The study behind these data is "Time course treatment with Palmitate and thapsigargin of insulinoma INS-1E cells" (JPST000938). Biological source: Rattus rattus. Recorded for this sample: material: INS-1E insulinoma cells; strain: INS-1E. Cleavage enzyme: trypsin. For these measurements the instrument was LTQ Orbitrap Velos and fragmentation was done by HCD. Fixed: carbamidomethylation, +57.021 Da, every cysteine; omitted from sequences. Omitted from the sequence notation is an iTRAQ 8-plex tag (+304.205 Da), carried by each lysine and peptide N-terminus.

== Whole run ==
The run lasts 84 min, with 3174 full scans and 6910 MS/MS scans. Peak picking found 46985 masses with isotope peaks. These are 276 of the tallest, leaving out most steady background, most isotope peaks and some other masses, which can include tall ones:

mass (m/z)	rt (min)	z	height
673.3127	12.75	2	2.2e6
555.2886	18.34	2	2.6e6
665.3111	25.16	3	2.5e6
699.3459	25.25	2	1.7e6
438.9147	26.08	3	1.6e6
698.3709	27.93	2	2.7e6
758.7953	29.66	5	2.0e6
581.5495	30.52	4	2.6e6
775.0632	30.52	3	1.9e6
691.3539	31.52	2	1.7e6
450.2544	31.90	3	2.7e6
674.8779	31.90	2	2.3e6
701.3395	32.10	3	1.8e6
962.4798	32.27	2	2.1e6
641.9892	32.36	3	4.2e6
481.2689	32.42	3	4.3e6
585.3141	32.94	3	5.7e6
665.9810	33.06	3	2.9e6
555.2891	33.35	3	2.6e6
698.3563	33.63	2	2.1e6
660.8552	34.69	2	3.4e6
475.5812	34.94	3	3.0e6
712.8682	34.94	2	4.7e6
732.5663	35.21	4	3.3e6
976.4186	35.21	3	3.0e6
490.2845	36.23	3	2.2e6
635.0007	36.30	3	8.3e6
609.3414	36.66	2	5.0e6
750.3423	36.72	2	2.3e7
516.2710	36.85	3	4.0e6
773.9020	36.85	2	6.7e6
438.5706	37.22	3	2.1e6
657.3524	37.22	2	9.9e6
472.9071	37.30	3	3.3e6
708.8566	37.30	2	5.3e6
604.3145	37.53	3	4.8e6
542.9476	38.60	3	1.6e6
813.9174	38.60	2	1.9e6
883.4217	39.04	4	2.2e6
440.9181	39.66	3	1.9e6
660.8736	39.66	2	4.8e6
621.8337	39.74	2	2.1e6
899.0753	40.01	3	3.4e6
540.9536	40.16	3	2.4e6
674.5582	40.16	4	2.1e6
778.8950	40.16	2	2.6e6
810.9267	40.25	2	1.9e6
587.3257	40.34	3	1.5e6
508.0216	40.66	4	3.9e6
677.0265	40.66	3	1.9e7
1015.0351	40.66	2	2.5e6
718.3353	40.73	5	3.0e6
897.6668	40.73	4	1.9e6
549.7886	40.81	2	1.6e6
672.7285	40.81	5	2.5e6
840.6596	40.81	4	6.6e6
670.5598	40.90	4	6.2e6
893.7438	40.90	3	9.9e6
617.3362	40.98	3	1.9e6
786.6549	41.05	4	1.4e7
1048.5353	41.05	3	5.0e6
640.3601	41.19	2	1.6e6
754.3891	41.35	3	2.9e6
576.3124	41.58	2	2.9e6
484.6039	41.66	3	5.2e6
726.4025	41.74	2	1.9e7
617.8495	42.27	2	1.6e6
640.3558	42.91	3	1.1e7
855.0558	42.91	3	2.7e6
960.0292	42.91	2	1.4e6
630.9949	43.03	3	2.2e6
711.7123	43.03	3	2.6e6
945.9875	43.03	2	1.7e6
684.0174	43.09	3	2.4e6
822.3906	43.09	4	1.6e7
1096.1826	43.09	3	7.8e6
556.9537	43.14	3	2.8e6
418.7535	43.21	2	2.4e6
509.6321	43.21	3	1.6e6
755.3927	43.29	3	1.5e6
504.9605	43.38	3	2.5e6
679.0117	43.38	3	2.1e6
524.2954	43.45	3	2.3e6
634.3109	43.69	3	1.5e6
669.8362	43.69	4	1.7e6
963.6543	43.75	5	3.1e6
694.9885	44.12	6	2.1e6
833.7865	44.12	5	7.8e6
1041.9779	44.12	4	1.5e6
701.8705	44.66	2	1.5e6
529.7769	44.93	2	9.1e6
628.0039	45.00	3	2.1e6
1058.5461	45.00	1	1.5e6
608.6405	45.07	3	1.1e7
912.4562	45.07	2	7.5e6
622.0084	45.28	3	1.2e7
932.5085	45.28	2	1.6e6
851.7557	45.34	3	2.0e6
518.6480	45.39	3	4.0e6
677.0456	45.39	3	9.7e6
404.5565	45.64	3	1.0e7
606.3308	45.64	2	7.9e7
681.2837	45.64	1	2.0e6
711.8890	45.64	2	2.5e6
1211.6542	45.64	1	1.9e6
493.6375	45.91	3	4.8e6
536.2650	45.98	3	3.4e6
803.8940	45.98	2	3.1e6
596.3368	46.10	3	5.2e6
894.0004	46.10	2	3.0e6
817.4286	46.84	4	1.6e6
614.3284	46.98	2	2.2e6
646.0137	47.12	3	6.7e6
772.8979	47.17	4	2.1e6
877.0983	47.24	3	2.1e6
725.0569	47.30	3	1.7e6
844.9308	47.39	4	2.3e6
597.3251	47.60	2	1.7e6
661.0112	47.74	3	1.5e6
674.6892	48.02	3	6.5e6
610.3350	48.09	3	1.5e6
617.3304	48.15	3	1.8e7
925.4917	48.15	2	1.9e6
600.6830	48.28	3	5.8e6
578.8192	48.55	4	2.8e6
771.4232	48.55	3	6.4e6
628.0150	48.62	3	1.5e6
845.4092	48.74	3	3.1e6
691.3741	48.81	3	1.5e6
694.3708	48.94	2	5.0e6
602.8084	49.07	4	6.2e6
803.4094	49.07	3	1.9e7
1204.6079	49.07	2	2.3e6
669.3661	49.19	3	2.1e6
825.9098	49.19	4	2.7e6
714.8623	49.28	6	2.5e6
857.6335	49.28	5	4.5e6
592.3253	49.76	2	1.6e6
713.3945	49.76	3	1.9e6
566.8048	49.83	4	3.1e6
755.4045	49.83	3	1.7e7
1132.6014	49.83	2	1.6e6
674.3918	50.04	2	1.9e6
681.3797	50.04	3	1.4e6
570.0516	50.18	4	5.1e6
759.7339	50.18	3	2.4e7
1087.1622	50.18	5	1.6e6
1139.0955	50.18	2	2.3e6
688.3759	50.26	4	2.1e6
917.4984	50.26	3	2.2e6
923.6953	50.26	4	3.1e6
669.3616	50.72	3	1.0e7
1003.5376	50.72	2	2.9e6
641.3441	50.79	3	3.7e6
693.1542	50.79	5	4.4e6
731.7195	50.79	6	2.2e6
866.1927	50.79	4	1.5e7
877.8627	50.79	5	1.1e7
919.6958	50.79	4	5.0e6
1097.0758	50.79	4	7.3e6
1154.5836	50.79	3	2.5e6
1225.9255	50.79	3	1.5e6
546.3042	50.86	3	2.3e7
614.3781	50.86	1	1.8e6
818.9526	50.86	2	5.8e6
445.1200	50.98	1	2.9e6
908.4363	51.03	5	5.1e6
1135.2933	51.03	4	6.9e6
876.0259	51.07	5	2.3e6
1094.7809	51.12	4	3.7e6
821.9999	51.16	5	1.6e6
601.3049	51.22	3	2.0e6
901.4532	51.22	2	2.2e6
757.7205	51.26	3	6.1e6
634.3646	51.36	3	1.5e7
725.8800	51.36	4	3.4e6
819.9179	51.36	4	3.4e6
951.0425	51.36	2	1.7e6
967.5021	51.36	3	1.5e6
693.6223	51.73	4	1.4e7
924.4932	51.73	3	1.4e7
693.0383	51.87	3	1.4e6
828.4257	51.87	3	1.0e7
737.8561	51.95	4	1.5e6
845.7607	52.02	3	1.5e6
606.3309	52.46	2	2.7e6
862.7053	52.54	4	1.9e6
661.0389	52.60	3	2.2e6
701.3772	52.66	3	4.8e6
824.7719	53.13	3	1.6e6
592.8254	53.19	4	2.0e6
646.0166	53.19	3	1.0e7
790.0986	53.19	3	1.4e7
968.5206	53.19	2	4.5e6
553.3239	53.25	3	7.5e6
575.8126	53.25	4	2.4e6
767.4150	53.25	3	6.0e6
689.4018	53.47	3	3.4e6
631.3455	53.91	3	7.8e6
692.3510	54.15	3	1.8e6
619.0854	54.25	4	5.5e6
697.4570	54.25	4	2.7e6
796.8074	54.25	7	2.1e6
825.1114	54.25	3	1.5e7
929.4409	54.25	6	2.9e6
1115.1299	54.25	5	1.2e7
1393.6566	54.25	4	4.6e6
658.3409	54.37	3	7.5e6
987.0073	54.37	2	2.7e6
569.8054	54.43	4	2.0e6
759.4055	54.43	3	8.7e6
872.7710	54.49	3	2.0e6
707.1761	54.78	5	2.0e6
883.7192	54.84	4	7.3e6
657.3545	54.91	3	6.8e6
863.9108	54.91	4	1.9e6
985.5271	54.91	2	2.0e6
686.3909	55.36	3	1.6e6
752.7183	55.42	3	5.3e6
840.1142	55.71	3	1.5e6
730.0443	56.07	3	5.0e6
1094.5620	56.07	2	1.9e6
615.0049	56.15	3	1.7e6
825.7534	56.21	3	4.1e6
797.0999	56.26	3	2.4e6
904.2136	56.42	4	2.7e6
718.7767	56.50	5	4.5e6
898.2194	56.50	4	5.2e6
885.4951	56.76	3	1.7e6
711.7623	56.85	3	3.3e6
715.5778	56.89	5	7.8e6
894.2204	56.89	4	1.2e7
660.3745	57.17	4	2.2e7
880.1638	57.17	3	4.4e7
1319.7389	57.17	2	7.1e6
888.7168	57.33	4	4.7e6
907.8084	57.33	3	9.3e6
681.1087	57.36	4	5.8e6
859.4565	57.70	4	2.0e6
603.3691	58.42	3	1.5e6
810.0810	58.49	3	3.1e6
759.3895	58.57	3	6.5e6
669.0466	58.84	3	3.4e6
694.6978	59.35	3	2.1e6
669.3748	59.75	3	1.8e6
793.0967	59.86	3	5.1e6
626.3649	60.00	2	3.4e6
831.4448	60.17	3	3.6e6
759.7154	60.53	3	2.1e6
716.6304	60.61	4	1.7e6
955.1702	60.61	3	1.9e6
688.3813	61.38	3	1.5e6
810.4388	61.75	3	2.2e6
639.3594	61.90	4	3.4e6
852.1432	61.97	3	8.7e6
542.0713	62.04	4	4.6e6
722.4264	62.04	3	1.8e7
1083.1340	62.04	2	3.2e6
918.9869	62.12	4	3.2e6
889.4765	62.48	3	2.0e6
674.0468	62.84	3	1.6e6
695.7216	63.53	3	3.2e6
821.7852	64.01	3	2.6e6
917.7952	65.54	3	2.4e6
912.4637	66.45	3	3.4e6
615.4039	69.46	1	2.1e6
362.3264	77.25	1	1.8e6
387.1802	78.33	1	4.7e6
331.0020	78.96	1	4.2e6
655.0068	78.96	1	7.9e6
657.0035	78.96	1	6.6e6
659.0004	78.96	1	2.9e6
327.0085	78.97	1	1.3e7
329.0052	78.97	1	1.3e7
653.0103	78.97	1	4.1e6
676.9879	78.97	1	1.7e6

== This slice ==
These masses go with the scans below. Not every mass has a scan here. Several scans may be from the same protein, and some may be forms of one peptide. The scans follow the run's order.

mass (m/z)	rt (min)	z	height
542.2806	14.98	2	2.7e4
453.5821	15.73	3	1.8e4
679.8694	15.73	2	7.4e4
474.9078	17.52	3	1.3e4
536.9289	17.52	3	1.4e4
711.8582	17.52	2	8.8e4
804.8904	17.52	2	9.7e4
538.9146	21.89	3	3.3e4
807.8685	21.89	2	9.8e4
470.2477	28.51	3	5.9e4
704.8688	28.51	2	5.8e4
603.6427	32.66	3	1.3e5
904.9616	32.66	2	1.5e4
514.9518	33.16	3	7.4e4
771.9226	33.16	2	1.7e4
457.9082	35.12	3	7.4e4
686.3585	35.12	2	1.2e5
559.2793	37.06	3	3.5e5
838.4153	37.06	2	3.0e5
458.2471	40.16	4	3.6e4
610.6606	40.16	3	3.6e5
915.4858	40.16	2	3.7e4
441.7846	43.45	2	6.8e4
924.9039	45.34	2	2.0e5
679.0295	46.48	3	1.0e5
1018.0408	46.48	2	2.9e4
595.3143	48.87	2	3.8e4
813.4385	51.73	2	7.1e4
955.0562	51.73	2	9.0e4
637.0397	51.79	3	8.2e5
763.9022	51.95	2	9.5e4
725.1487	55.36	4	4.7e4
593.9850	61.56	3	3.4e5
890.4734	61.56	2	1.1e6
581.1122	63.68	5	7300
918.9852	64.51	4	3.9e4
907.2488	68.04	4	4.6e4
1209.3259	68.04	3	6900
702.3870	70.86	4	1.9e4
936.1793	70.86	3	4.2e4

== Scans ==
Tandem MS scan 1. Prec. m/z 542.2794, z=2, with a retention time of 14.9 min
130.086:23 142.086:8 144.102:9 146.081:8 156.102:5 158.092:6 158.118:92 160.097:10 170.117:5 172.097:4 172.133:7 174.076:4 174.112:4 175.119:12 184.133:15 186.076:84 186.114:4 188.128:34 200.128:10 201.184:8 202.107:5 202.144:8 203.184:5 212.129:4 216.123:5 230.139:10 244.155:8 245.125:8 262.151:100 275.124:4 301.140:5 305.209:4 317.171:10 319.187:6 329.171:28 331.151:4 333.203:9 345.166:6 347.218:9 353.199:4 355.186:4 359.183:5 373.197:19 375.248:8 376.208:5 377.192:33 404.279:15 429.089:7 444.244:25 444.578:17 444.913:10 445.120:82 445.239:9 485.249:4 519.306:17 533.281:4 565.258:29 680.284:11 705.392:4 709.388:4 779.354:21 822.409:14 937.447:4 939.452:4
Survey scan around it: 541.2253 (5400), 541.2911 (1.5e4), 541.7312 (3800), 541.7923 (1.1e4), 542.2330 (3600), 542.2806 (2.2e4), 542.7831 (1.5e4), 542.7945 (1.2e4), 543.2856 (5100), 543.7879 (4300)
Proposed sequence: VDSTDSR, probability 90%
Protein: F-box protein 42 (Fbxo42, D4AE47, Rattus norvegicus)
Identified fragments: 262.15: y2, 565.26: y5, 519.31: b2, 404.28: b1, 822.41: b5, 175.12: y1, 680.28: y6, 245.13: y2-NH3, 158.09: y1-NH3, 533.28: p-H2O^2, 305.21: cleaved tag

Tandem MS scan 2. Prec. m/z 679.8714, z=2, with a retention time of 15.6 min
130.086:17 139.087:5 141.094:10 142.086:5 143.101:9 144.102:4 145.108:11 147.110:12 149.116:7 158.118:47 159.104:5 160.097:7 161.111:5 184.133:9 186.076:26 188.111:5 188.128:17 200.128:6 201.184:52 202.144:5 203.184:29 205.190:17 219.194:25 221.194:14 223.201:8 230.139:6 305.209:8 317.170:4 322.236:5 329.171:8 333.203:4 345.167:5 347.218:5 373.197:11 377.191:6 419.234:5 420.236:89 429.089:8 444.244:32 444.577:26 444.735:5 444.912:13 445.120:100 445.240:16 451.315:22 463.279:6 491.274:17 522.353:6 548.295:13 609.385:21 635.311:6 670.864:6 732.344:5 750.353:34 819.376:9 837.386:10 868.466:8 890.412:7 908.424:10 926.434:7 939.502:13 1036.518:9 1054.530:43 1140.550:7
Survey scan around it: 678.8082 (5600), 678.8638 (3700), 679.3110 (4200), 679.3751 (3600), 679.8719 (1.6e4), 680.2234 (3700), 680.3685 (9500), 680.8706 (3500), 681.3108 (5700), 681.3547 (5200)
Proposed sequence: DAGSDSAK, probability 99%
Protein: Protein disulfide-isomerase (P4hb, P04785, Rattus norvegicus)
Identified fragments: 420.24: b1, 750.35: b5, 451.32: y1, 609.39: y3, 491.27: b2, 939.50: y7, 548.30: b3, 837.39: b6, 908.42: b7, 819.38: b6-H2O, 305.21: cleaved tag, 868.47: y6, 890.41: b7-H2O, 522.35: y2, 670.86: p-H2O^2, 463.28: a2, 732.34: b5-H2O

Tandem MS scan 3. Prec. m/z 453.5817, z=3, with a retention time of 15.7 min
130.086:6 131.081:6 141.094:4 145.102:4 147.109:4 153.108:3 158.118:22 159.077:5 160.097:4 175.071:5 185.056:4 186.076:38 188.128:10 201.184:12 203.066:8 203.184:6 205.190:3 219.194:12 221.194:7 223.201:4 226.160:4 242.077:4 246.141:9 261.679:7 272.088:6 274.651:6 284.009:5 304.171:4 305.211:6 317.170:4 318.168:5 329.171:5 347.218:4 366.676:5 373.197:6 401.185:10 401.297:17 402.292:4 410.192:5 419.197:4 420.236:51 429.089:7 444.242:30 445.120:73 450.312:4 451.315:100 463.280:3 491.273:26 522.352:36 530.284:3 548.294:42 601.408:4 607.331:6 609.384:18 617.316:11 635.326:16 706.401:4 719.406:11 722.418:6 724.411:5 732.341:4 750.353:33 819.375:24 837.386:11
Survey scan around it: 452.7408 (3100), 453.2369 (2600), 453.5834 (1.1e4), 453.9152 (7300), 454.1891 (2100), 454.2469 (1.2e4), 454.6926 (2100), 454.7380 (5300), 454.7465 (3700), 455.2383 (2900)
The same neutral mass as scan 2, in a different charge state and at about the same time. The peaks in common include that scan's b1, b2, b3, b5, b6, y1, y2 and y3.
Proposed sequence: DAGSDSAK, probability 99%
Protein: Protein disulfide-isomerase (P4hb, P04785, Rattus norvegicus)
Identified fragments: 451.32: y1, 420.24: b1, 548.29: b3, 522.35: y2, 750.35: b5, 491.27: b2, 819.38: b6-H2O, 609.38: y3, 635.33: b4, 617.32: b4-H2O, 837.39: b6, 203.07: internal SD, 261.68: y2^2, 305.21: cleaved tag, 607.33: a4, 131.08: internal SA-CO, 159.08: internal SA, 724.41: y4, 175.07: internal SD-CO, 185.06: internal SD-H2O, 706.40: y4-H2O, 732.34: b5-H2O, 226.16: y1^2, 463.28: a2, 530.28: b3-H2O

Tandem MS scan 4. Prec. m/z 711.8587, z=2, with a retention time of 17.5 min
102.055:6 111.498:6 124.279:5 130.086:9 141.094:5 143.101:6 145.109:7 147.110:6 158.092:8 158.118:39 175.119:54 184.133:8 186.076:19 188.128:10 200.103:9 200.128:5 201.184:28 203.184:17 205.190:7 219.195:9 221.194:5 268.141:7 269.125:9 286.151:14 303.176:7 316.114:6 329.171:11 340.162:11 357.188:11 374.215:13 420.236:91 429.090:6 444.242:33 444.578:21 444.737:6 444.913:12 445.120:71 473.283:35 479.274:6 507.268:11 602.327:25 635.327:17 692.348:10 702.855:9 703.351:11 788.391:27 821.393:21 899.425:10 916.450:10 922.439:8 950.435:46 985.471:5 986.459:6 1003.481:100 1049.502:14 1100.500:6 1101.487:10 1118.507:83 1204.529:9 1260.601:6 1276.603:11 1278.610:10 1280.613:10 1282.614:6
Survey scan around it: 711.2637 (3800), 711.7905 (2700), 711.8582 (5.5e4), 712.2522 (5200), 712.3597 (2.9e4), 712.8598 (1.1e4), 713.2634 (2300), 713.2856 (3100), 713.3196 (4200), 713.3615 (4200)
Proposed sequence: N[Deamidated]SQGEEVAQR, probability 99%
Protein: Lamin-B1 (Lmnb1, P70615, Rattus norvegicus)
Identified fragments: 1003.48: y9, 420.24: b1, 175.12: y1, 950.44: b6, 473.28: y4, 788.39: y7, 602.33: y5, 821.39: b5, 635.33: b3, 286.15: y2-NH3, 1049.50: b7, 374.22: y3, 507.27: b2, 703.35: p-NH3^2, 357.19: y3-NH3, 692.35: b4, 916.45: y8, 899.43: y8-NH3, 702.86: p-H2O^2, 200.10: internal AQ, 158.09: y1-NH3, 922.44: a6, 303.18: y2, 316.11: internal GEE, 102.06: immonium E, 986.46: y9-NH3, 479.27: a2, 985.47: y9-H2O

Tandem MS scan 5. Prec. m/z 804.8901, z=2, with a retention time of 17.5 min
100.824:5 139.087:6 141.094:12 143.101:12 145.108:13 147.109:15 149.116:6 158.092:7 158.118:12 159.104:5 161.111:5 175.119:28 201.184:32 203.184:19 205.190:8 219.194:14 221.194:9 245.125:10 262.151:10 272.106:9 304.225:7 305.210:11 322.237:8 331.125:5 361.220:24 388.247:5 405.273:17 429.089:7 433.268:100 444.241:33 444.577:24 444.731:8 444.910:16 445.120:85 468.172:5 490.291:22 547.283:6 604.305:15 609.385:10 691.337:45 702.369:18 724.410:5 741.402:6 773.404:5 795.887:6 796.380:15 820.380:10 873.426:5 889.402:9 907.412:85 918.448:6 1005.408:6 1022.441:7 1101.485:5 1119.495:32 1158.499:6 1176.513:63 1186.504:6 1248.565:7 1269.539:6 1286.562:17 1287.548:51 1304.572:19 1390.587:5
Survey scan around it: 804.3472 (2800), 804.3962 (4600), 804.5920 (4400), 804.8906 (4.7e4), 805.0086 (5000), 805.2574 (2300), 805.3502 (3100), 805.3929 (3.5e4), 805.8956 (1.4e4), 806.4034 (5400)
Proposed sequence: QGPDSESGGEVSR, probability 99%
Protein: RING-type E3 ubiquitin transferase (Trim24, A6IEQ8, Rattus norvegicus)
Identified fragments: 433.27: b1, 907.41: y9, 1176.51: y12, 691.34: y7, 175.12: y1, 361.22: y3, 490.29: b2, 702.37: b4, 405.27: a1, 796.38: p-NH3^2, 604.31: y6, 305.21: cleaved tag, 820.38: y8, 262.15: y2, 245.13: y2-NH3, 889.40: y9-H2O, 1248.57: b10, 158.09: y1-NH3, 1022.44: y10, 795.89: p-H2O^2, 918.45: b6, 547.28: y5, 1158.50: y12-H2O, 1005.41: y10-NH3, 331.13: internal ESGG

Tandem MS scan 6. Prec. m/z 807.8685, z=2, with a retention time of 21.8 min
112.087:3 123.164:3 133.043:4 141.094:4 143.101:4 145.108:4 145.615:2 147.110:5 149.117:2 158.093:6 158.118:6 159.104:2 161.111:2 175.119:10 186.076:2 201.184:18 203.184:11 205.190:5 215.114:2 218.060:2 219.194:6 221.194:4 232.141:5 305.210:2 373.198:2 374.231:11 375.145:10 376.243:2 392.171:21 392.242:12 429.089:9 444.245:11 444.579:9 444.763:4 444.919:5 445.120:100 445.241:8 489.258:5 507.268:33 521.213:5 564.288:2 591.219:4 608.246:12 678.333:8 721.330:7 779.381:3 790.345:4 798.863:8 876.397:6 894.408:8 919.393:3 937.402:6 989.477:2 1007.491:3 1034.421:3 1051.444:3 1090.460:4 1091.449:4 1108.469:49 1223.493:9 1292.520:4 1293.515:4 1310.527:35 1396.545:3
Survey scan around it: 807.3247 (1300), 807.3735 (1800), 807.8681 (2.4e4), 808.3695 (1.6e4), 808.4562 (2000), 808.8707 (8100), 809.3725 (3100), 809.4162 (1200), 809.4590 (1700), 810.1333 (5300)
Proposed sequence: SDGNESLSECGR, probability 99%
Protein: Transformation/transcription domain-associated protein (Trrap, A0ABK0M266, Rattus norvegicus)
Identified fragments: 1108.47: y10, 507.27: b2, 392.17: y3, 392.24: b1, 608.25: y5, 375.15: y3-NH3, 175.12: y1, 1223.49: y11, 894.41: b6, 798.86: p-H2O^2, 678.33: b4, 721.33: y6, 158.09: y1-NH3, 876.40: b6-H2O, 937.40: y8, 521.21: y4, 489.26: b2-H2O, 232.14: y2, 1091.45: y10-NH3, 133.04: immonium C(cam), 591.22: y5-NH3, 1090.46: y10-H2O, 790.35: b5-NH3, 1051.44: y9, 1007.49: b7, 919.39: y8-H2O, 1034.42: y9-NH3, 112.09: immonium R-NH3, 989.48: b7-H2O, 218.06: internal CG, 305.21: cleaved tag, 215.11: y2-NH3, 564.29: b3

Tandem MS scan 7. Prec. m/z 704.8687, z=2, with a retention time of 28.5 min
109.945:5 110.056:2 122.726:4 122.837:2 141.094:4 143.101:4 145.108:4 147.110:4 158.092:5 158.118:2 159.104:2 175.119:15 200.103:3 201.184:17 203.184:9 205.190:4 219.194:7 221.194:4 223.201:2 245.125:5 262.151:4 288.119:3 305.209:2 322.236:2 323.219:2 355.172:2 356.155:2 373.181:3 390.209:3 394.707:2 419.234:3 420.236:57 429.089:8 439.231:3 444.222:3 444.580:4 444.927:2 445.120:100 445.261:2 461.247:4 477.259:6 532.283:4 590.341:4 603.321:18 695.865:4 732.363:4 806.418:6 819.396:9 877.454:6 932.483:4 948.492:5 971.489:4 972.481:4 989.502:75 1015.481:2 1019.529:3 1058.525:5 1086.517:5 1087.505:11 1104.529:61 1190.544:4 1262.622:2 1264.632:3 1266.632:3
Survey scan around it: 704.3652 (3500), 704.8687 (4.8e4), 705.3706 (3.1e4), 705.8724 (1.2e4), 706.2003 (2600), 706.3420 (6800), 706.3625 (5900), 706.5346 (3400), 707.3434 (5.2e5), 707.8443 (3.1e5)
Proposed sequence: DGLSEAAAQSR, probability 99%
Protein: Bifunctional coenzyme A synthase (Coasy, Q5XIA5, Rattus norvegicus)
Identified fragments: 989.50: y10, 420.24: b1, 603.32: y6, 175.12: y1, 819.40: y8, 806.42: b5, 877.45: b6, 477.26: b2, 948.49: b7, 158.09: y1-NH3, 245.13: y2-NH3, 532.28: y5, 461.25: y4, 732.36: y7, 590.34: b3, 972.48: y10-NH3, 971.49: y10-H2O, 262.15: y2, 932.48: y9, 695.87: p-H2O^2, 444.22: y4-NH3, 1019.53: b8, 200.10: internal AQ, 390.21: y3, 373.18: y3-NH3, 288.12: internal SEA, 305.21: cleaved tag

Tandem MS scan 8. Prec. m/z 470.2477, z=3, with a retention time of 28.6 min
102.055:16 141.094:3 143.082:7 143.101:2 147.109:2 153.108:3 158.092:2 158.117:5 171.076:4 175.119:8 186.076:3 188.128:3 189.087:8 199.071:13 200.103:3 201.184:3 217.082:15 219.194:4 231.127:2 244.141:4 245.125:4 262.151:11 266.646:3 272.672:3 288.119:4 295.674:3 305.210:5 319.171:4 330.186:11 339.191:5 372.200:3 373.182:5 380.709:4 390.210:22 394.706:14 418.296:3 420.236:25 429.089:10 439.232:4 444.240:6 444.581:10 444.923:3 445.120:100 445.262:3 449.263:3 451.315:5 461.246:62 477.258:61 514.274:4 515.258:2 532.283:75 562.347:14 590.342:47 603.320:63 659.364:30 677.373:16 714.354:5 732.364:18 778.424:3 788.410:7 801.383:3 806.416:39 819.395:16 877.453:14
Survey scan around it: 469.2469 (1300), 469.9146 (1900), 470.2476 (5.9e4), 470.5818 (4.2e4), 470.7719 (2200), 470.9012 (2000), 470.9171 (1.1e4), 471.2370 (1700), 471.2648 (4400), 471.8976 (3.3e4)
The same neutral mass as scan 7, in a different charge state and at about the same time. The peaks in common include that scan's y1, y2, y3, y4, y5, y6, y7 and y8.
Proposed sequence: DGLSEAAAQSR, probability 99%
Protein: Bifunctional coenzyme A synthase (Coasy, Q5XIA5, Rattus norvegicus)
Identified fragments: 532.28: y5, 603.32: y6, 461.25: y4, 477.26: b2, 590.34: b3, 806.42: b5, 659.36: b4-H2O, 420.24: b1, 390.21: y3, 732.36: y7, 677.37: b4, 819.40: y8, 102.06: immonium E, 217.08: internal SE, 562.35: a3, 877.45: b6, 199.07: internal SE-H2O, 262.15: y2, 189.09: internal SE-CO, 175.12: y1, 143.08: internal AA, 788.41: b5-H2O, 714.35: y7-H2O, 373.18: y3-NH3, 305.21: cleaved tag, 288.12: internal SEA, 514.27: y5-H2O, 244.14: y2-H2O, 245.13: y2-NH3, 778.42: a5, 801.38: y8-H2O, 449.26: a2, 372.20: y3-H2O, 200.10: internal AQ, 266.65: y5^2, 515.26: y5-NH3, 231.13: y4^2, 158.09: y1-NH3

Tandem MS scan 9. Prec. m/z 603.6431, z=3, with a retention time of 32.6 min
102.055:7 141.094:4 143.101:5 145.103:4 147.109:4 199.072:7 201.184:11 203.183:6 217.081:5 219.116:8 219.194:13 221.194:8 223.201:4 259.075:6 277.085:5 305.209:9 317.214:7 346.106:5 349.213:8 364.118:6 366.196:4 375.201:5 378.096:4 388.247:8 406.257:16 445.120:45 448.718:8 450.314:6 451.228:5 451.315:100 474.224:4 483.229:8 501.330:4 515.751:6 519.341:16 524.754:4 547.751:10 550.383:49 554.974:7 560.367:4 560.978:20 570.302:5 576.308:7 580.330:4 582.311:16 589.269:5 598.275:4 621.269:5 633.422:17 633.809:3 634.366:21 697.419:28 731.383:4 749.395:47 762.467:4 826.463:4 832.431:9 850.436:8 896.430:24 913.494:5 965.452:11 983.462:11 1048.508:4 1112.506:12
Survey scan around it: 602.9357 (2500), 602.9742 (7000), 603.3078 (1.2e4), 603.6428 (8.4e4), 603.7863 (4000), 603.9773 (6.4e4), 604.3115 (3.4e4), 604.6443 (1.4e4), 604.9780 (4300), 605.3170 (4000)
Proposed sequence: TLDDM[Oxidation]SEM[Oxidation]VK, probability 99%
Protein: Intraflagellar transport protein 81 homolog (Ift81, P83829, Rattus norvegicus)
Identified fragments: 451.32: y1, 550.38: y2, 749.40: b4, 697.42: y3, 896.43: b5, 634.37: b3, 633.42: y3-CH4SO, 406.26: b1, 582.31: p-CH4SO^3, 519.34: b2, 1112.51: b7, 965.45: b6-H2O, 983.46: b6, 832.43: b5-CH4SO, 305.21: cleaved tag, 349.21: y3^2, 317.21: y3-CH4SO^2, 199.07: internal SE-H2O, 102.06: immonium E, 259.08: internal EM[Oxidation]-H2O, 364.12: internal M[Oxidation]SE, 913.49: y5, 346.11: internal M[Oxidation]SE-H2O, 277.09: internal EM[Oxidation], 217.08: internal SE, 378.10: internal DDM[Oxidation], 826.46: y4, 501.33: b2-H2O, 731.38: b4-H2O, 1048.51: b7-CH4SO, 762.47: y4-CH4SO

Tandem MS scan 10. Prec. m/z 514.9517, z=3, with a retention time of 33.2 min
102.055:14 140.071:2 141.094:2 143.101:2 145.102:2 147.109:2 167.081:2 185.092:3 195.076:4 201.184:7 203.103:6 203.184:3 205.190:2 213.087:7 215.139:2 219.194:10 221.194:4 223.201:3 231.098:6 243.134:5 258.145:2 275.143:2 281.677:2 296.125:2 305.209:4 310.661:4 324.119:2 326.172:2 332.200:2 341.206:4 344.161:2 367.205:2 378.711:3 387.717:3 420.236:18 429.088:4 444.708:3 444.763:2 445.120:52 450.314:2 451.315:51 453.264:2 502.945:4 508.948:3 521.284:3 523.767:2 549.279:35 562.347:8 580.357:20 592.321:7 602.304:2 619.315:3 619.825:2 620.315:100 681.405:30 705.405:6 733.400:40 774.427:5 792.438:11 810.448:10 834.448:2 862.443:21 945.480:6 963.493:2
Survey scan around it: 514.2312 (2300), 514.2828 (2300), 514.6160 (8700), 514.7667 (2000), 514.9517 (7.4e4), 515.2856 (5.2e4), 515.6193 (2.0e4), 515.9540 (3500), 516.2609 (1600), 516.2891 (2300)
Proposed sequence: DEALETEK, probability 99%
Protein: Beta-centractin (Actr1b, B2RYJ7, Rattus norvegicus)
Identified fragments: 620.32: b3, 451.32: y1, 733.40: b4, 549.28: b2, 681.41: y3, 862.44: b5, 580.36: y2, 420.24: b1, 102.06: immonium E, 792.44: y4-H2O, 810.45: y4, 562.35: y2-H2O, 592.32: a3, 213.09: internal ET-H2O, 705.41: a4, 203.10: internal ET-CO, 231.10: internal ET, 945.48: b6-H2O, 243.13: internal LE, 305.21: cleaved tag, 341.21: y3^2, 508.95: p-H2O^3, 521.28: a2, 332.20: y3-H2O^2, 281.68: y2-H2O^2, 602.30: b3-H2O, 453.26: y5-H2O^2, 834.45: a5, 963.49: b6, 215.14: internal LE-CO

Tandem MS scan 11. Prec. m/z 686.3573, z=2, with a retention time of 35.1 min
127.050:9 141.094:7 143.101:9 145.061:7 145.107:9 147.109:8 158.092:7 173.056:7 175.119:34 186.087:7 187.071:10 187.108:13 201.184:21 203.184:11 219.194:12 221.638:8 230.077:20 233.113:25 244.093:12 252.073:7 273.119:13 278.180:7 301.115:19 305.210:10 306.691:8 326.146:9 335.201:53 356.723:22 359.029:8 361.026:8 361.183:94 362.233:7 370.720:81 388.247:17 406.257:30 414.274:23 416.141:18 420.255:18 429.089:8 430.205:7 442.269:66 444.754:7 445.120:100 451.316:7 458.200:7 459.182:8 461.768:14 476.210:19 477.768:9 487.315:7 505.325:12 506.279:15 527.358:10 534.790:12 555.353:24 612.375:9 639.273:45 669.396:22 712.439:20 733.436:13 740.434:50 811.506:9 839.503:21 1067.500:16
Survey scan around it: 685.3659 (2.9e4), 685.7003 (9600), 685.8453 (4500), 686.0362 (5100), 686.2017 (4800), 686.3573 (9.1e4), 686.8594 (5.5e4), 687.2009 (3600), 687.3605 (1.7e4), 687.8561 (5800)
Proposed sequence: TVIDYN[Deamidated]GER, probability 99%
Protein: Protein disulfide-isomerase (P4hb, P04785, Rattus norvegicus)
Identified fragments: 361.18: y3, 639.27: y5, 175.12: y1, 406.26: b1, 476.21: y4, 733.44: b4, 505.33: b2, 305.21: cleaved tag, 459.18: y4-NH3, 158.09: y1-NH3, 487.32: b2-H2O, 458.20: y4-H2O

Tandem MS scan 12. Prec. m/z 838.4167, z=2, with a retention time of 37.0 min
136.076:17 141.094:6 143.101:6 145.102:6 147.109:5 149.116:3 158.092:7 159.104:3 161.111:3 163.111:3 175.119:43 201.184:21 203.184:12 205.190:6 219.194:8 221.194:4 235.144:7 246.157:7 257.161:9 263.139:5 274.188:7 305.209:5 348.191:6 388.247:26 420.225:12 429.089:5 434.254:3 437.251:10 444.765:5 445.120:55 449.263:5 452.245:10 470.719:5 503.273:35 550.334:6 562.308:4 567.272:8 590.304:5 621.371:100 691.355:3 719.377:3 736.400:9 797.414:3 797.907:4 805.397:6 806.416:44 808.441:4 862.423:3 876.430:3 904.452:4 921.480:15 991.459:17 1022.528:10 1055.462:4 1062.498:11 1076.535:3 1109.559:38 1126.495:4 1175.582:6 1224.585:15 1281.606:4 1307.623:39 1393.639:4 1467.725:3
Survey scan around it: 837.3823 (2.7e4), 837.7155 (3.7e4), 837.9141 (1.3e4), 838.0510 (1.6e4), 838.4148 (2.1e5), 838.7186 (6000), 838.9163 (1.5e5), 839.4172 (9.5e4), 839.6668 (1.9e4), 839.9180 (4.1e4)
Proposed sequence: M[Oxidation]DSTNADALYVR, probability 99%
Protein: DnaJ homolog subfamily C member 7 (Dnajc7, A0A0G2K435, Rattus norvegicus)
Identified fragments: 621.37: y5, 806.42: p-CH4SO^2, 175.12: y1, 1109.56: y10, 503.27: b2-CH4SO, 991.46: b7-CH4SO, 136.08: immonium Y, 921.48: y8, 1224.59: y11, 420.23: y3-NH3, 1062.50: b8-CH4SO, 452.25: b1, 437.25: y3, 1022.53: y9, 257.16: y2-NH3, 736.40: y6, 567.27: b2, 274.19: y2, 235.14: internal YV-CO, 158.09: y1-NH3, 550.33: y4, 805.40: b5-CH4SO, 348.19: internal ALY, 1175.58: b9-CH4SO, 305.21: cleaved tag, 590.30: b3-CH4SO, 263.14: internal YV, 1126.50: b8, 1055.46: b7, 904.45: y8-NH3, 876.43: b6-CH4SO, 719.38: y6-NH3, 691.36: b4-CH4SO

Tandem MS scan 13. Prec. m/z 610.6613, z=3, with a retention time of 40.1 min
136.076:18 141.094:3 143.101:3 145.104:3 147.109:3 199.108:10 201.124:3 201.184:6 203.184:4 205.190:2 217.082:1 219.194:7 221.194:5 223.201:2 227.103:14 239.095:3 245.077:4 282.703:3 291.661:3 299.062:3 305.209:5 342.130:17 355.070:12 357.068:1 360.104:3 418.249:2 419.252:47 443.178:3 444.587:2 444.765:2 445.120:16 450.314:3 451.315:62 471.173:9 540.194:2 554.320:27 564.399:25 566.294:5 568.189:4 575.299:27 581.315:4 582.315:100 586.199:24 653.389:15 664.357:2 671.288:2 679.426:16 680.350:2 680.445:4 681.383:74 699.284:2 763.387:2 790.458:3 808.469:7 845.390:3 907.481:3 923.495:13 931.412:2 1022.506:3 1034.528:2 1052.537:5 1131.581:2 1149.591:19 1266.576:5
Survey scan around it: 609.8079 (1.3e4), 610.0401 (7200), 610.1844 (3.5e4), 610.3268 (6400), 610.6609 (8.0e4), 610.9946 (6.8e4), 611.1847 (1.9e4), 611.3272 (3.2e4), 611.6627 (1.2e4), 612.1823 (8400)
Proposed sequence: NYVPEDEDLK, probability 99%
Protein: Coiled-coil domain containing 12 (Predicted), isoform CRA_a (Ccdc12, A6I3G1, Rattus norvegicus)
Identified fragments: 582.32: b2, 681.38: b3, 451.32: y1, 419.25: b1, 575.30: y7^2, 554.32: a2, 564.40: y2, 586.20: internal PEDED, 1149.59: y7, 136.08: immonium Y, 342.13: internal PED, 679.43: y3, 653.39: a3, 227.10: internal PE, 923.50: y5, 199.11: internal PE-CO, 471.17: internal PEDE, 808.47: y4, 566.29: y7-H2O^2, 1266.58: b8, 305.21: cleaved tag, 1052.54: y6, 245.08: internal ED, 360.10: internal DED, 282.70: y2^2, 907.48: b5, 790.46: y4-H2O, 1022.51: b6, 699.28: internal PEDEDL, 1131.58: y7-H2O, 1034.53: y6-H2O, 664.36: b3-NH3, 217.08: internal ED-CO

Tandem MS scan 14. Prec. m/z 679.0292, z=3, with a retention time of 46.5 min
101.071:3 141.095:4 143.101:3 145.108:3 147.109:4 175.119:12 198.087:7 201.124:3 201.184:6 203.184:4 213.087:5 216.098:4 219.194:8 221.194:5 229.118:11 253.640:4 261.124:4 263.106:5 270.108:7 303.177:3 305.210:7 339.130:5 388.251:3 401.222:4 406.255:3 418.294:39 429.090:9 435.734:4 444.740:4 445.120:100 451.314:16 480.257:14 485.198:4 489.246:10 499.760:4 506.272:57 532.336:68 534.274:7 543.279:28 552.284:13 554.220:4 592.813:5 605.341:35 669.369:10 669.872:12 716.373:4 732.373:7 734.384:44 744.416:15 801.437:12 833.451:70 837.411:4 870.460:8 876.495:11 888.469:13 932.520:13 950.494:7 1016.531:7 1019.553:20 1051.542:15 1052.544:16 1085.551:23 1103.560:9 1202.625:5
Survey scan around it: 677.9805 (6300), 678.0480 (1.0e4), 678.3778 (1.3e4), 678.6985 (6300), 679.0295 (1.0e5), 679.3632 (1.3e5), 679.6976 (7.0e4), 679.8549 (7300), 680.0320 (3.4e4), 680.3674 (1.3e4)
Proposed sequence: INPDGSQSVVEVPYAR, probability 99%
Protein: Canopy FGF signaling regulator 2 (Cnpy2, F7F9V5, Rattus norvegicus)
Identified fragments: 833.45: y7, 532.34: b2, 506.27: y4, 734.38: y6, 418.29: b1, 605.34: y5, 1085.55: b8-H2O, 1019.55: y9, 744.42: b4, 932.52: y8, 888.47: b6, 175.12: y1, 801.44: b5, 229.12: internal VE, 489.25: y4-NH3, 1103.56: b8, 870.46: b6-H2O, 198.09: internal SQ-H2O, 305.21: cleaved tag, 1016.53: b7, 270.11: internal PDG, 1202.63: b9, 213.09: internal PD, 716.37: y6-H2O, 253.64: y4^2, 216.10: internal SQ, 485.20: internal PDGSQ, 261.12: internal PY, 303.18: y5^2, 101.07: immonium Q, 201.12: internal VE-CO

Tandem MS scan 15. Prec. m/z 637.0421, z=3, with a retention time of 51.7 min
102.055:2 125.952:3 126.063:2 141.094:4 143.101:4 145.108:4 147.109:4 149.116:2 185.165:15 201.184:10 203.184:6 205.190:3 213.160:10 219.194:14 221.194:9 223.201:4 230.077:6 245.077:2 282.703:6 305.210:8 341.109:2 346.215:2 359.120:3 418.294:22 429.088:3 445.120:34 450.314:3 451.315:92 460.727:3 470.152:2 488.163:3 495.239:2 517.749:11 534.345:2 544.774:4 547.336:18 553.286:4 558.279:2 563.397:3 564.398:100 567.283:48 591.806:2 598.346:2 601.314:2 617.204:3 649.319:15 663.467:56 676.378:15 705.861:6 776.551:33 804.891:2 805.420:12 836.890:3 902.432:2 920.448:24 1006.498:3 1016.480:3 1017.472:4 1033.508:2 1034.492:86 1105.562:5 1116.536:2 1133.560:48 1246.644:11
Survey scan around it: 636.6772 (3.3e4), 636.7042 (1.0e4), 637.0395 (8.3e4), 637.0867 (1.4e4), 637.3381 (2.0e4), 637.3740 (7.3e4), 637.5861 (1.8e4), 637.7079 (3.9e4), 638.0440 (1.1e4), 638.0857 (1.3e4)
Proposed sequence: LEEEDNVLVLK, probability 99%
Protein: Protein disulfide-isomerase (P4hb, P04785, Rattus norvegicus)
Identified fragments: 564.40: y2, 451.32: y1, 1034.49: b6, 663.47: y3, 1133.56: b7, 776.55: y4, 920.45: b5, 418.29: b1, 547.34: b2, 185.17: internal VL-CO, 676.38: b3, 805.42: b4, 1246.64: b8, 213.16: internal VL, 305.21: cleaved tag, 282.70: y2^2, 230.08: internal DN, 1105.56: a7, 1017.47: b6-NH3, 1006.50: a6, 359.12: internal EDN, 1016.48: b6-H2O, 488.16: internal EEDN, 102.06: immonium E, 341.11: internal EDN-H2O, 1116.54: b7-NH3, 245.08: internal ED, 902.43: b5-H2O

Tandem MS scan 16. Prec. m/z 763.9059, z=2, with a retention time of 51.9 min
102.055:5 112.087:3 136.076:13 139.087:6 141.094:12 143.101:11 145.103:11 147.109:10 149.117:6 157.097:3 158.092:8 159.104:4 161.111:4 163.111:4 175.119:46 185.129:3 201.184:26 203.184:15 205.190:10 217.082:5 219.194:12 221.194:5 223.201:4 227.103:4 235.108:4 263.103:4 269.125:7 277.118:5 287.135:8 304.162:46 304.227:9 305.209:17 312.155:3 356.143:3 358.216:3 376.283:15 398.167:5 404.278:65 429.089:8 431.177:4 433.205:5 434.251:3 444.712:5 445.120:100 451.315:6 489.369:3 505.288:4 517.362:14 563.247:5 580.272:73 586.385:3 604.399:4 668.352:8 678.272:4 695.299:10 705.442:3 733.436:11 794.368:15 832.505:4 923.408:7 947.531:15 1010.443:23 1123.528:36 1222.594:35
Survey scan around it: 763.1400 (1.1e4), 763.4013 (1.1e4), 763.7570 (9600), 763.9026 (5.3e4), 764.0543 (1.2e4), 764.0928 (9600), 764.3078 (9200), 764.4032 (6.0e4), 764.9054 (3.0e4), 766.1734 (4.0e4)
Proposed sequence: VLSEVDFEER, probability 99%
Protein: Protein capicua homolog (Cic, A0A8I6APH0, Rattus norvegicus)
Identified fragments: 580.27: y4, 404.28: b1, 175.12: y1, 304.16: y2, 1123.53: y9, 1010.44: y8, 305.21: cleaved tag, 947.53: b6, 794.37: y6, 376.28: a1, 517.36: b2, 733.44: b4, 695.30: y5, 158.09: y1-NH3, 287.14: y2-NH3, 923.41: y7, 217.08: internal SE, 102.06: immonium E, 433.21: y3, 277.12: internal FE, 563.25: y4-NH3, 604.40: b3, 431.18: internal SEVD, 678.27: y5-NH3, 263.10: internal DF, 235.11: internal DF-CO, 832.51: b5, 112.09: immonium R-NH3, 489.37: a2, 586.39: b3-H2O, 705.44: a4

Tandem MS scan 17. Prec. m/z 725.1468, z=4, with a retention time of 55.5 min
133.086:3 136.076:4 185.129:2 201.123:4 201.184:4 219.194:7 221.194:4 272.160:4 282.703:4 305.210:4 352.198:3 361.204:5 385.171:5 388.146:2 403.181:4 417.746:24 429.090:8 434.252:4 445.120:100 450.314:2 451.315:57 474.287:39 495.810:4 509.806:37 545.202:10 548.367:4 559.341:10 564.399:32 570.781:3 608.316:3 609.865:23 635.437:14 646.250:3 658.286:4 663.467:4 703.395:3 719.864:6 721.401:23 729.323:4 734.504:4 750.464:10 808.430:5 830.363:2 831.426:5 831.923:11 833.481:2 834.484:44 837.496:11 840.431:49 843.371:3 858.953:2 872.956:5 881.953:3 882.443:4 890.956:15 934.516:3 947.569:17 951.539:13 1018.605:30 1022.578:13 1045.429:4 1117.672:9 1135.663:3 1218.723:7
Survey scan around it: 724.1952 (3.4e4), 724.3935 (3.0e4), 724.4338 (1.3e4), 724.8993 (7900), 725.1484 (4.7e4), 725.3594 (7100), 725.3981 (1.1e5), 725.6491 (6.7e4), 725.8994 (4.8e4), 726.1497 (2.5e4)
Proposed sequence: ESSLILAVTPANM[Oxidation]DLANSDALK, probability 99%
Protein: Dynamin-2 (Dnm2, P39052, Rattus norvegicus)
Identified fragments: 451.32: y1, 840.43: y13^2, 834.48: b5, 564.40: y2, 1018.61: b7, 721.40: b4, 947.57: b6, 890.96: y14^2, 635.44: y3, 951.54: y6, 1022.58: y7, 831.92: y13-NH3^2, 837.50: y5, 545.20: internal PANM[Oxidation]D, 750.46: y4, 1117.67: b8, 1218.72: b9, 831.43: y13-H2O^2, 808.43: y13-CH4SO^2, 282.70: y2^2, 658.29: internal PANM[Oxidation]DL, 434.25: b1, 305.21: cleaved tag, 272.16: internal AVT, 201.12: internal SL, 882.44: y14-NH3^2, 1135.66: y8, 608.32: b3, 881.95: y14-H2O^2, 703.40: b4-H2O, 934.52: y6-NH3, 185.13: internal LA, 858.95: y14-CH4SO^2, 388.15: internal ANSD

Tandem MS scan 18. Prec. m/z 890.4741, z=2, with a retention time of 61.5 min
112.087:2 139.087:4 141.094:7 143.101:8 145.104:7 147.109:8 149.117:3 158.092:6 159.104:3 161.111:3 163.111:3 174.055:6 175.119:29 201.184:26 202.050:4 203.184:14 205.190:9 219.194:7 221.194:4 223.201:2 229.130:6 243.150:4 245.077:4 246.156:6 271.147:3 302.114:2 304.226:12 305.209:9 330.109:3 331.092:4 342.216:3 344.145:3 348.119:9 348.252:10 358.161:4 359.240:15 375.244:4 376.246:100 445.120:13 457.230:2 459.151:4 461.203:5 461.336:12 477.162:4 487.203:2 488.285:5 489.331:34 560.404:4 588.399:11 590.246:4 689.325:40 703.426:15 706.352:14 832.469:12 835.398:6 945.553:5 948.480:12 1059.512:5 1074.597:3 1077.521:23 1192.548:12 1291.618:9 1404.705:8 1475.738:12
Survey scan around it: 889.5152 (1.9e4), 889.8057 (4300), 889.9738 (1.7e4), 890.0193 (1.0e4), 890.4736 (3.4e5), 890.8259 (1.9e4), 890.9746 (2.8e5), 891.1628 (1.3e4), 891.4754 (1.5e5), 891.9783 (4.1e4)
Proposed sequence: ALVDELEW[Dioxidation]EIAR, probability 90%
Protein: Canopy FGF signaling regulator 2 (Cnpy2, F7F9V5, Rattus norvegicus)
Identified fragments: 376.25: b1, 689.33: y5-NH3, 489.33: b2, 175.12: y1, 1077.52: y8, 359.24: y3, 703.43: b4, 706.35: y5, 832.47: b5, 1192.55: y9, 948.48: y7, 461.34: a2, 588.40: b3, 348.25: a1, 348.12: internal EW[Dioxidation], 1291.62: y10, 305.21: cleaved tag, 1404.71: y11, 229.13: y2-NH3, 835.40: y6, 246.16: y2, 158.09: y1-NH3, 1059.51: y8-H2O, 488.29: y4, 945.55: b6, 461.20: internal LEW[Dioxidation], 477.16: internal EW[Dioxidation]E, 358.16: internal DEL, 590.25: internal ELEW[Dioxidation], 560.40: a3, 245.08: internal DE, 459.15: internal EW[Dioxidation]E-H2O, 1074.60: b7, 342.22: y3-NH3, 330.11: internal EW[Dioxidation]-H2O, 344.15: internal VDE, 457.23: internal LVDE, 487.20: internal DELE, 112.09: immonium R-NH3

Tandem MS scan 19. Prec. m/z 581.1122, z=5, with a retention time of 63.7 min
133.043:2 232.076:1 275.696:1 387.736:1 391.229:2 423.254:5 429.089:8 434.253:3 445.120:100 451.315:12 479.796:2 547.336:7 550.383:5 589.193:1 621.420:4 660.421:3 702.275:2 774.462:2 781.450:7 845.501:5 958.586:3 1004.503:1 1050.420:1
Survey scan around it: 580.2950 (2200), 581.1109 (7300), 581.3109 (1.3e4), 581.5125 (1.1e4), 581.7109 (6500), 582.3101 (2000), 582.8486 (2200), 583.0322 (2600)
Proposed sequence: ELLNALFSNPM[Oxidation]DDNLICAVK, probability 99%
Protein: Polyadenylate-binding protein-interacting protein 1 (Paip1, A0A0G2JVP5, Rattus norvegicus)
Identified fragments: 451.32: y1, 781.45: y4, 547.34: b2, 550.38: y2, 845.50: b5, 621.42: y3, 660.42: b3, 434.25: b1, 958.59: b6, 774.46: b4, 702.28: internal PM[Oxidation]DDNL, 391.23: y4^2, 133.04: immonium C(cam), 275.70: y2^2, 589.19: internal PM[Oxidation]DDN

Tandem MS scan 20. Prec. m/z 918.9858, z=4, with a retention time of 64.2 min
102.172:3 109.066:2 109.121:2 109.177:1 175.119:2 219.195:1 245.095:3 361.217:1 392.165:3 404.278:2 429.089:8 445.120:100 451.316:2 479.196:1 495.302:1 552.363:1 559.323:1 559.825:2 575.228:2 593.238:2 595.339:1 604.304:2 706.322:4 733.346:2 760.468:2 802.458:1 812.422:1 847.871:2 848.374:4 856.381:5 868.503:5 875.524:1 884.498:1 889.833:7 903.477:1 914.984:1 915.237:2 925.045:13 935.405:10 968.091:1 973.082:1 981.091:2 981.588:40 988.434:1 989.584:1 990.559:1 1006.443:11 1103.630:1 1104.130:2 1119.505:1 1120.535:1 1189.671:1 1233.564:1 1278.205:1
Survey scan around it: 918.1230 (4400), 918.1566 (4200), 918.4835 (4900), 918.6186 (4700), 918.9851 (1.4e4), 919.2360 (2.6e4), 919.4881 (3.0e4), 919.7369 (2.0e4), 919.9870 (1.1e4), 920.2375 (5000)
Proposed sequence: VLELDNVKSEIIPM[Oxidation]FSNLASDEQDSVR, probability 99%
Protein: a variant or close relative of Serine/threonine-protein phosphatase 2A 65 kDa regulatory subunit A beta isoform (Ppp2r1b, Q4QQT4, Rattus norvegicus)
Identified fragments: 981.59: b12^2, 925.05: b11^2, 1006.44: y9, 935.41: y8, 868.50: b10^2, 856.38: y15^2, 848.37: y7, 706.32: internal PM[Oxidation]FSNL, 392.17: internal PM[Oxidation]F, 593.24: internal PM[Oxidation]FSN, 1104.13: b14^2+i, 733.35: y6, 760.47: b8^2, 847.87: y15-NH3^2, 404.28: b1, 175.12: y1, 604.30: y5, 479.20: internal PM[Oxidation]FS, 1103.63: b14^2, 988.43: y9-H2O, 973.08: b12-NH3^2, 361.22: y3, 1233.56: y11

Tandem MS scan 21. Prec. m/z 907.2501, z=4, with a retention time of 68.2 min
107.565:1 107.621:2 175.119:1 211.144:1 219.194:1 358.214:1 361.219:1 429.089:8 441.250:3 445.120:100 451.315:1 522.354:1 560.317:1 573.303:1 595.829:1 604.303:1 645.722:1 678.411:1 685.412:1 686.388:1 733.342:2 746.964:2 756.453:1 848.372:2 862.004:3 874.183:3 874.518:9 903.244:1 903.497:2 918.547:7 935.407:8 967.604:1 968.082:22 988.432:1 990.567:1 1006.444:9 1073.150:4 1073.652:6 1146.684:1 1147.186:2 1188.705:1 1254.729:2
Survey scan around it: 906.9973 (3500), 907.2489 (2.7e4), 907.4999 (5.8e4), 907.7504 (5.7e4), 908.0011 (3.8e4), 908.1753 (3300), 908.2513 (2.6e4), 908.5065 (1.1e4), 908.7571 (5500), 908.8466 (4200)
Proposed sequence: VLELDSVKTEIVPLFTNLASDEQDSVR, probability 99%
Protein: Serine/threonine-protein phosphatase 2A 65 kDa regulatory subunit A beta isoform (Ppp2r1b, Q4QQT4, Rattus norvegicus)
Identified fragments: 968.08: b12^2, 1006.44: y9, 874.52: b5, 935.41: y8, 918.55: b11^2, 1073.65: b14^2+i, 1073.15: b14^2, 862.00: b10^2, 1147.19: b15^2+i, 848.37: y7, 733.34: y6, 746.96: b8^2, 573.30: internal PLFTN, 175.12: y1, 988.43: y9-H2O, 358.21: internal PLF, 1146.68: b15^2, 1188.71: b16-NH3^2, 361.22: y3, 686.39: internal PLFTNL, 604.30: y5

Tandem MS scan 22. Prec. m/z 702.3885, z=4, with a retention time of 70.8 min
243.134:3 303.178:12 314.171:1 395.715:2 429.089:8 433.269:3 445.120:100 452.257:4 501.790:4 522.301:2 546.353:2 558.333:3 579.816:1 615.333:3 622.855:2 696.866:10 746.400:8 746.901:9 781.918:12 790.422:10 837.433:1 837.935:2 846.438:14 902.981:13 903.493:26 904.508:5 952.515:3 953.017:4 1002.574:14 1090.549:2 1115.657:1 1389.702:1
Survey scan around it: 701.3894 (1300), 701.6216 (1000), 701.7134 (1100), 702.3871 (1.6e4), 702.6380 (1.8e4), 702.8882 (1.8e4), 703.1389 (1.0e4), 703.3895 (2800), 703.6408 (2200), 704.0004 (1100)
Proposed sequence: QLEDLVIEAVYADVLRGSLDQR, probability 99%
Protein: COP9 signalosome subunit 7A (Cops7a, G3V8Z9, Rattus norvegicus)
Identified fragments: 903.49: y16^2+i, 1002.57: b6, 846.44: y15^2, 902.98: y16^2, 781.92: y14^2, 303.18: y2, 696.87: y12^2, 790.42: b4, 746.90: y13^2+i, 746.40: y13^2, 953.02: y17^2+i, 243.13: internal LE, 615.33: y11^2, 952.52: y17^2, 433.27: b1, 522.30: y9^2, 837.94: y15-NH3^2, 546.35: b2, 579.82: y10^2, 1115.66: b7, 314.17: internal IEA, 837.43: y15-H2O^2

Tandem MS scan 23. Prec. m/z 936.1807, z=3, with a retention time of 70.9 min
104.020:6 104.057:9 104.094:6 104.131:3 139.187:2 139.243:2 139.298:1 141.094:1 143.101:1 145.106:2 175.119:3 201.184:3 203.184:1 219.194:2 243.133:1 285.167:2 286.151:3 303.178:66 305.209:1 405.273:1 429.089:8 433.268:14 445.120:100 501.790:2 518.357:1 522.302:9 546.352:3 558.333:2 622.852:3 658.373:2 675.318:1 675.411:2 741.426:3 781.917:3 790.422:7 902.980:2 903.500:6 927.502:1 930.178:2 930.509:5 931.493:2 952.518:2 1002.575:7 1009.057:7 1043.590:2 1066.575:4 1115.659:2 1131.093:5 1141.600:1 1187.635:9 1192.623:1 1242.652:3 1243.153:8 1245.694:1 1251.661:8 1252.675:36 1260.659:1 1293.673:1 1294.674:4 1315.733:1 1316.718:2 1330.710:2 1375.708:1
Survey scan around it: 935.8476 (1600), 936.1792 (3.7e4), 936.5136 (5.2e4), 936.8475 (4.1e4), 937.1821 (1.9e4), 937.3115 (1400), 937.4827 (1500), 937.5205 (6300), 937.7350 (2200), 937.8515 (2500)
Same neutral mass as scan 22, at another charge and at about the same time. The peaks in common include scan 22's b4, b6, b7, y2, y9^2, y14^2, y16^2 and y17^2.
Proposed sequence: QLEDLVIEAVYADVLRGSLDQR, probability 99%
Protein: COP9 signalosome subunit 7A (Cops7a, G3V8Z9, Rattus norvegicus)
Identified fragments: 303.18: y2, 1252.68: b20^2, 433.27: b1, 522.30: y9^2, 1187.64: y21^2, 790.42: b4, 1002.58: b6, 1009.06: y18^2, 903.50: b5, 930.51: p-NH3^3, 1131.09: y20^2, 546.35: b2, 175.12: y1, 286.15: y2-NH3, 781.92: y14^2, 902.98: y16^2, 285.17: y2-H2O, 930.18: p-H2O^3, 1115.66: b7, 1043.59: y9, 658.37: b3-NH3, 1316.72: b21^2, 952.52: y17^2, 305.21: cleaved tag, 1315.73: b9, 927.50: y8-NH3, 518.36: a2, 1375.71: y12-NH3, 405.27: a1, 243.13: internal LE, 1141.60: y10-NH3

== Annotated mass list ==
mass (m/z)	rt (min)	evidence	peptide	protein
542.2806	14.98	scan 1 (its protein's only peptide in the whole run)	VDSTDSR	Fbxo42 (rests on one peptide)
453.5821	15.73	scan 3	DAGSDSAK	P4hb
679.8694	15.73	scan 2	DAGSDSAK	P4hb
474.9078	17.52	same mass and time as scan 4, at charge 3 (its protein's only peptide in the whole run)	N[Deamidated]SQGEEVAQR	Lmnb1 (rests on one peptide)
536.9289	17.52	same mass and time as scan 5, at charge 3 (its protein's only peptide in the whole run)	QGPDSESGGEVSR	Trim24 (rests on one peptide)
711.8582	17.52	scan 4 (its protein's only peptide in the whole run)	N[Deamidated]SQGEEVAQR	Lmnb1 (rests on one peptide)
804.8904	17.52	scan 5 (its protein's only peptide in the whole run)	QGPDSESGGEVSR	Trim24 (rests on one peptide)
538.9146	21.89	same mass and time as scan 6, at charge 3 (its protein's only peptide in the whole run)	SDGNESLSECGR	Trrap (rests on one peptide)
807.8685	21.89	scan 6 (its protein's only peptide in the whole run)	SDGNESLSECGR	Trrap (rests on one peptide)
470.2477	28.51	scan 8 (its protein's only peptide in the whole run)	DGLSEAAAQSR	Coasy (rests on one peptide)
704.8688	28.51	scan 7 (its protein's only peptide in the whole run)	DGLSEAAAQSR	Coasy (rests on one peptide)
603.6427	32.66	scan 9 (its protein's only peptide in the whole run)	TLDDM[Oxidation]SEM[Oxidation]VK	Ift81 (rests on one peptide)
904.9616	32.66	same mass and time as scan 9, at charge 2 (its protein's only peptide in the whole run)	TLDDM[Oxidation]SEM[Oxidation]VK	Ift81 (rests on one peptide)
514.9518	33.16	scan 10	DEALETEK	Actr1b
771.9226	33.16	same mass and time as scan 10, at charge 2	DEALETEK	Actr1b
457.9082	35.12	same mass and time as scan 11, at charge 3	TVIDYN[Deamidated]GER	P4hb
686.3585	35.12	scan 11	TVIDYN[Deamidated]GER	P4hb
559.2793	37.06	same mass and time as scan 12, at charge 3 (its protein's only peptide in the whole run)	M[Oxidation]DSTNADALYVR	Dnajc7 (rests on one peptide)
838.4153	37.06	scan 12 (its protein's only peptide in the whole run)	M[Oxidation]DSTNADALYVR	Dnajc7 (rests on one peptide)
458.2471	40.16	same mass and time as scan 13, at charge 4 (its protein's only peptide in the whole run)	NYVPEDEDLK	Ccdc12 (rests on one peptide)
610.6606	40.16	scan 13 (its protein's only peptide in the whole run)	NYVPEDEDLK	Ccdc12 (rests on one peptide)
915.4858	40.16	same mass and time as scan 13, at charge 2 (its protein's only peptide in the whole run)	NYVPEDEDLK	Ccdc12 (rests on one peptide)
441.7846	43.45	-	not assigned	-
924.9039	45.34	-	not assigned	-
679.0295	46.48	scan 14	INPDGSQSVVEVPYAR	Cnpy2
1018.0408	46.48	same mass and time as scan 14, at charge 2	INPDGSQSVVEVPYAR	Cnpy2
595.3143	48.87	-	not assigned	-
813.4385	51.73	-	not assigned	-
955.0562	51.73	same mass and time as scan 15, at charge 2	LEEEDNVLVLK	P4hb
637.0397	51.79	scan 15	LEEEDNVLVLK	P4hb
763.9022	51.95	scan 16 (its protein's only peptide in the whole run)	VLSEVDFEER	Cic (rests on one peptide)
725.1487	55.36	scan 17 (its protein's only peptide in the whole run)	ESSLILAVTPANM[Oxidation]DLANSDALK	Dnm2 (rests on one peptide)
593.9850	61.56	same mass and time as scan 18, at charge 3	ALVDELEW[Dioxidation]EIAR	Cnpy2
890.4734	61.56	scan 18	ALVDELEW[Dioxidation]EIAR	Cnpy2
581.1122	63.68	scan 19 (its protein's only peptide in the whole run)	ELLNALFSNPM[Oxidation]DDNLICAVK	Paip1 (rests on one peptide)
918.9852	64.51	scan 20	VLELDNVKSEIIPM[Oxidation]FSNLASDEQDSVR	a variant or close relative of Ppp2r1b
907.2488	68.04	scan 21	VLELDSVKTEIVPLFTNLASDEQDSVR	Ppp2r1b
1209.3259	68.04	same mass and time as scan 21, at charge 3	VLELDSVKTEIVPLFTNLASDEQDSVR	Ppp2r1b
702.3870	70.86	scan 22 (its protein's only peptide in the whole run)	QLEDLVIEAVYADVLRGSLDQR	Cops7a (rests on one peptide)
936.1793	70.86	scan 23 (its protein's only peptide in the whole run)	QLEDLVIEAVYADVLRGSLDQR	Cops7a (rests on one peptide)

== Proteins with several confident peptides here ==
- Scans 2, 3, 11 and 15: 3 peptides of Protein disulfide-isomerase (P4hb, P04785, Rattus norvegicus). These scans cover residues 22-32, 165-172 and 455-463 of its 509 residues.
- Scans 14 and 18: 2 peptides of Canopy FGF signaling regulator 2 (Cnpy2, F7F9V5, Rattus norvegicus). These scans cover residues 33-44 and 58-73 of its 186 residues.
- Scans 20 and 21: 2 peptides of Serine/threonine-protein phosphatase 2A 65 kDa regulatory subunit A beta isoform (Ppp2r1b, Q4QQT4, Rattus norvegicus) or of its close relatives.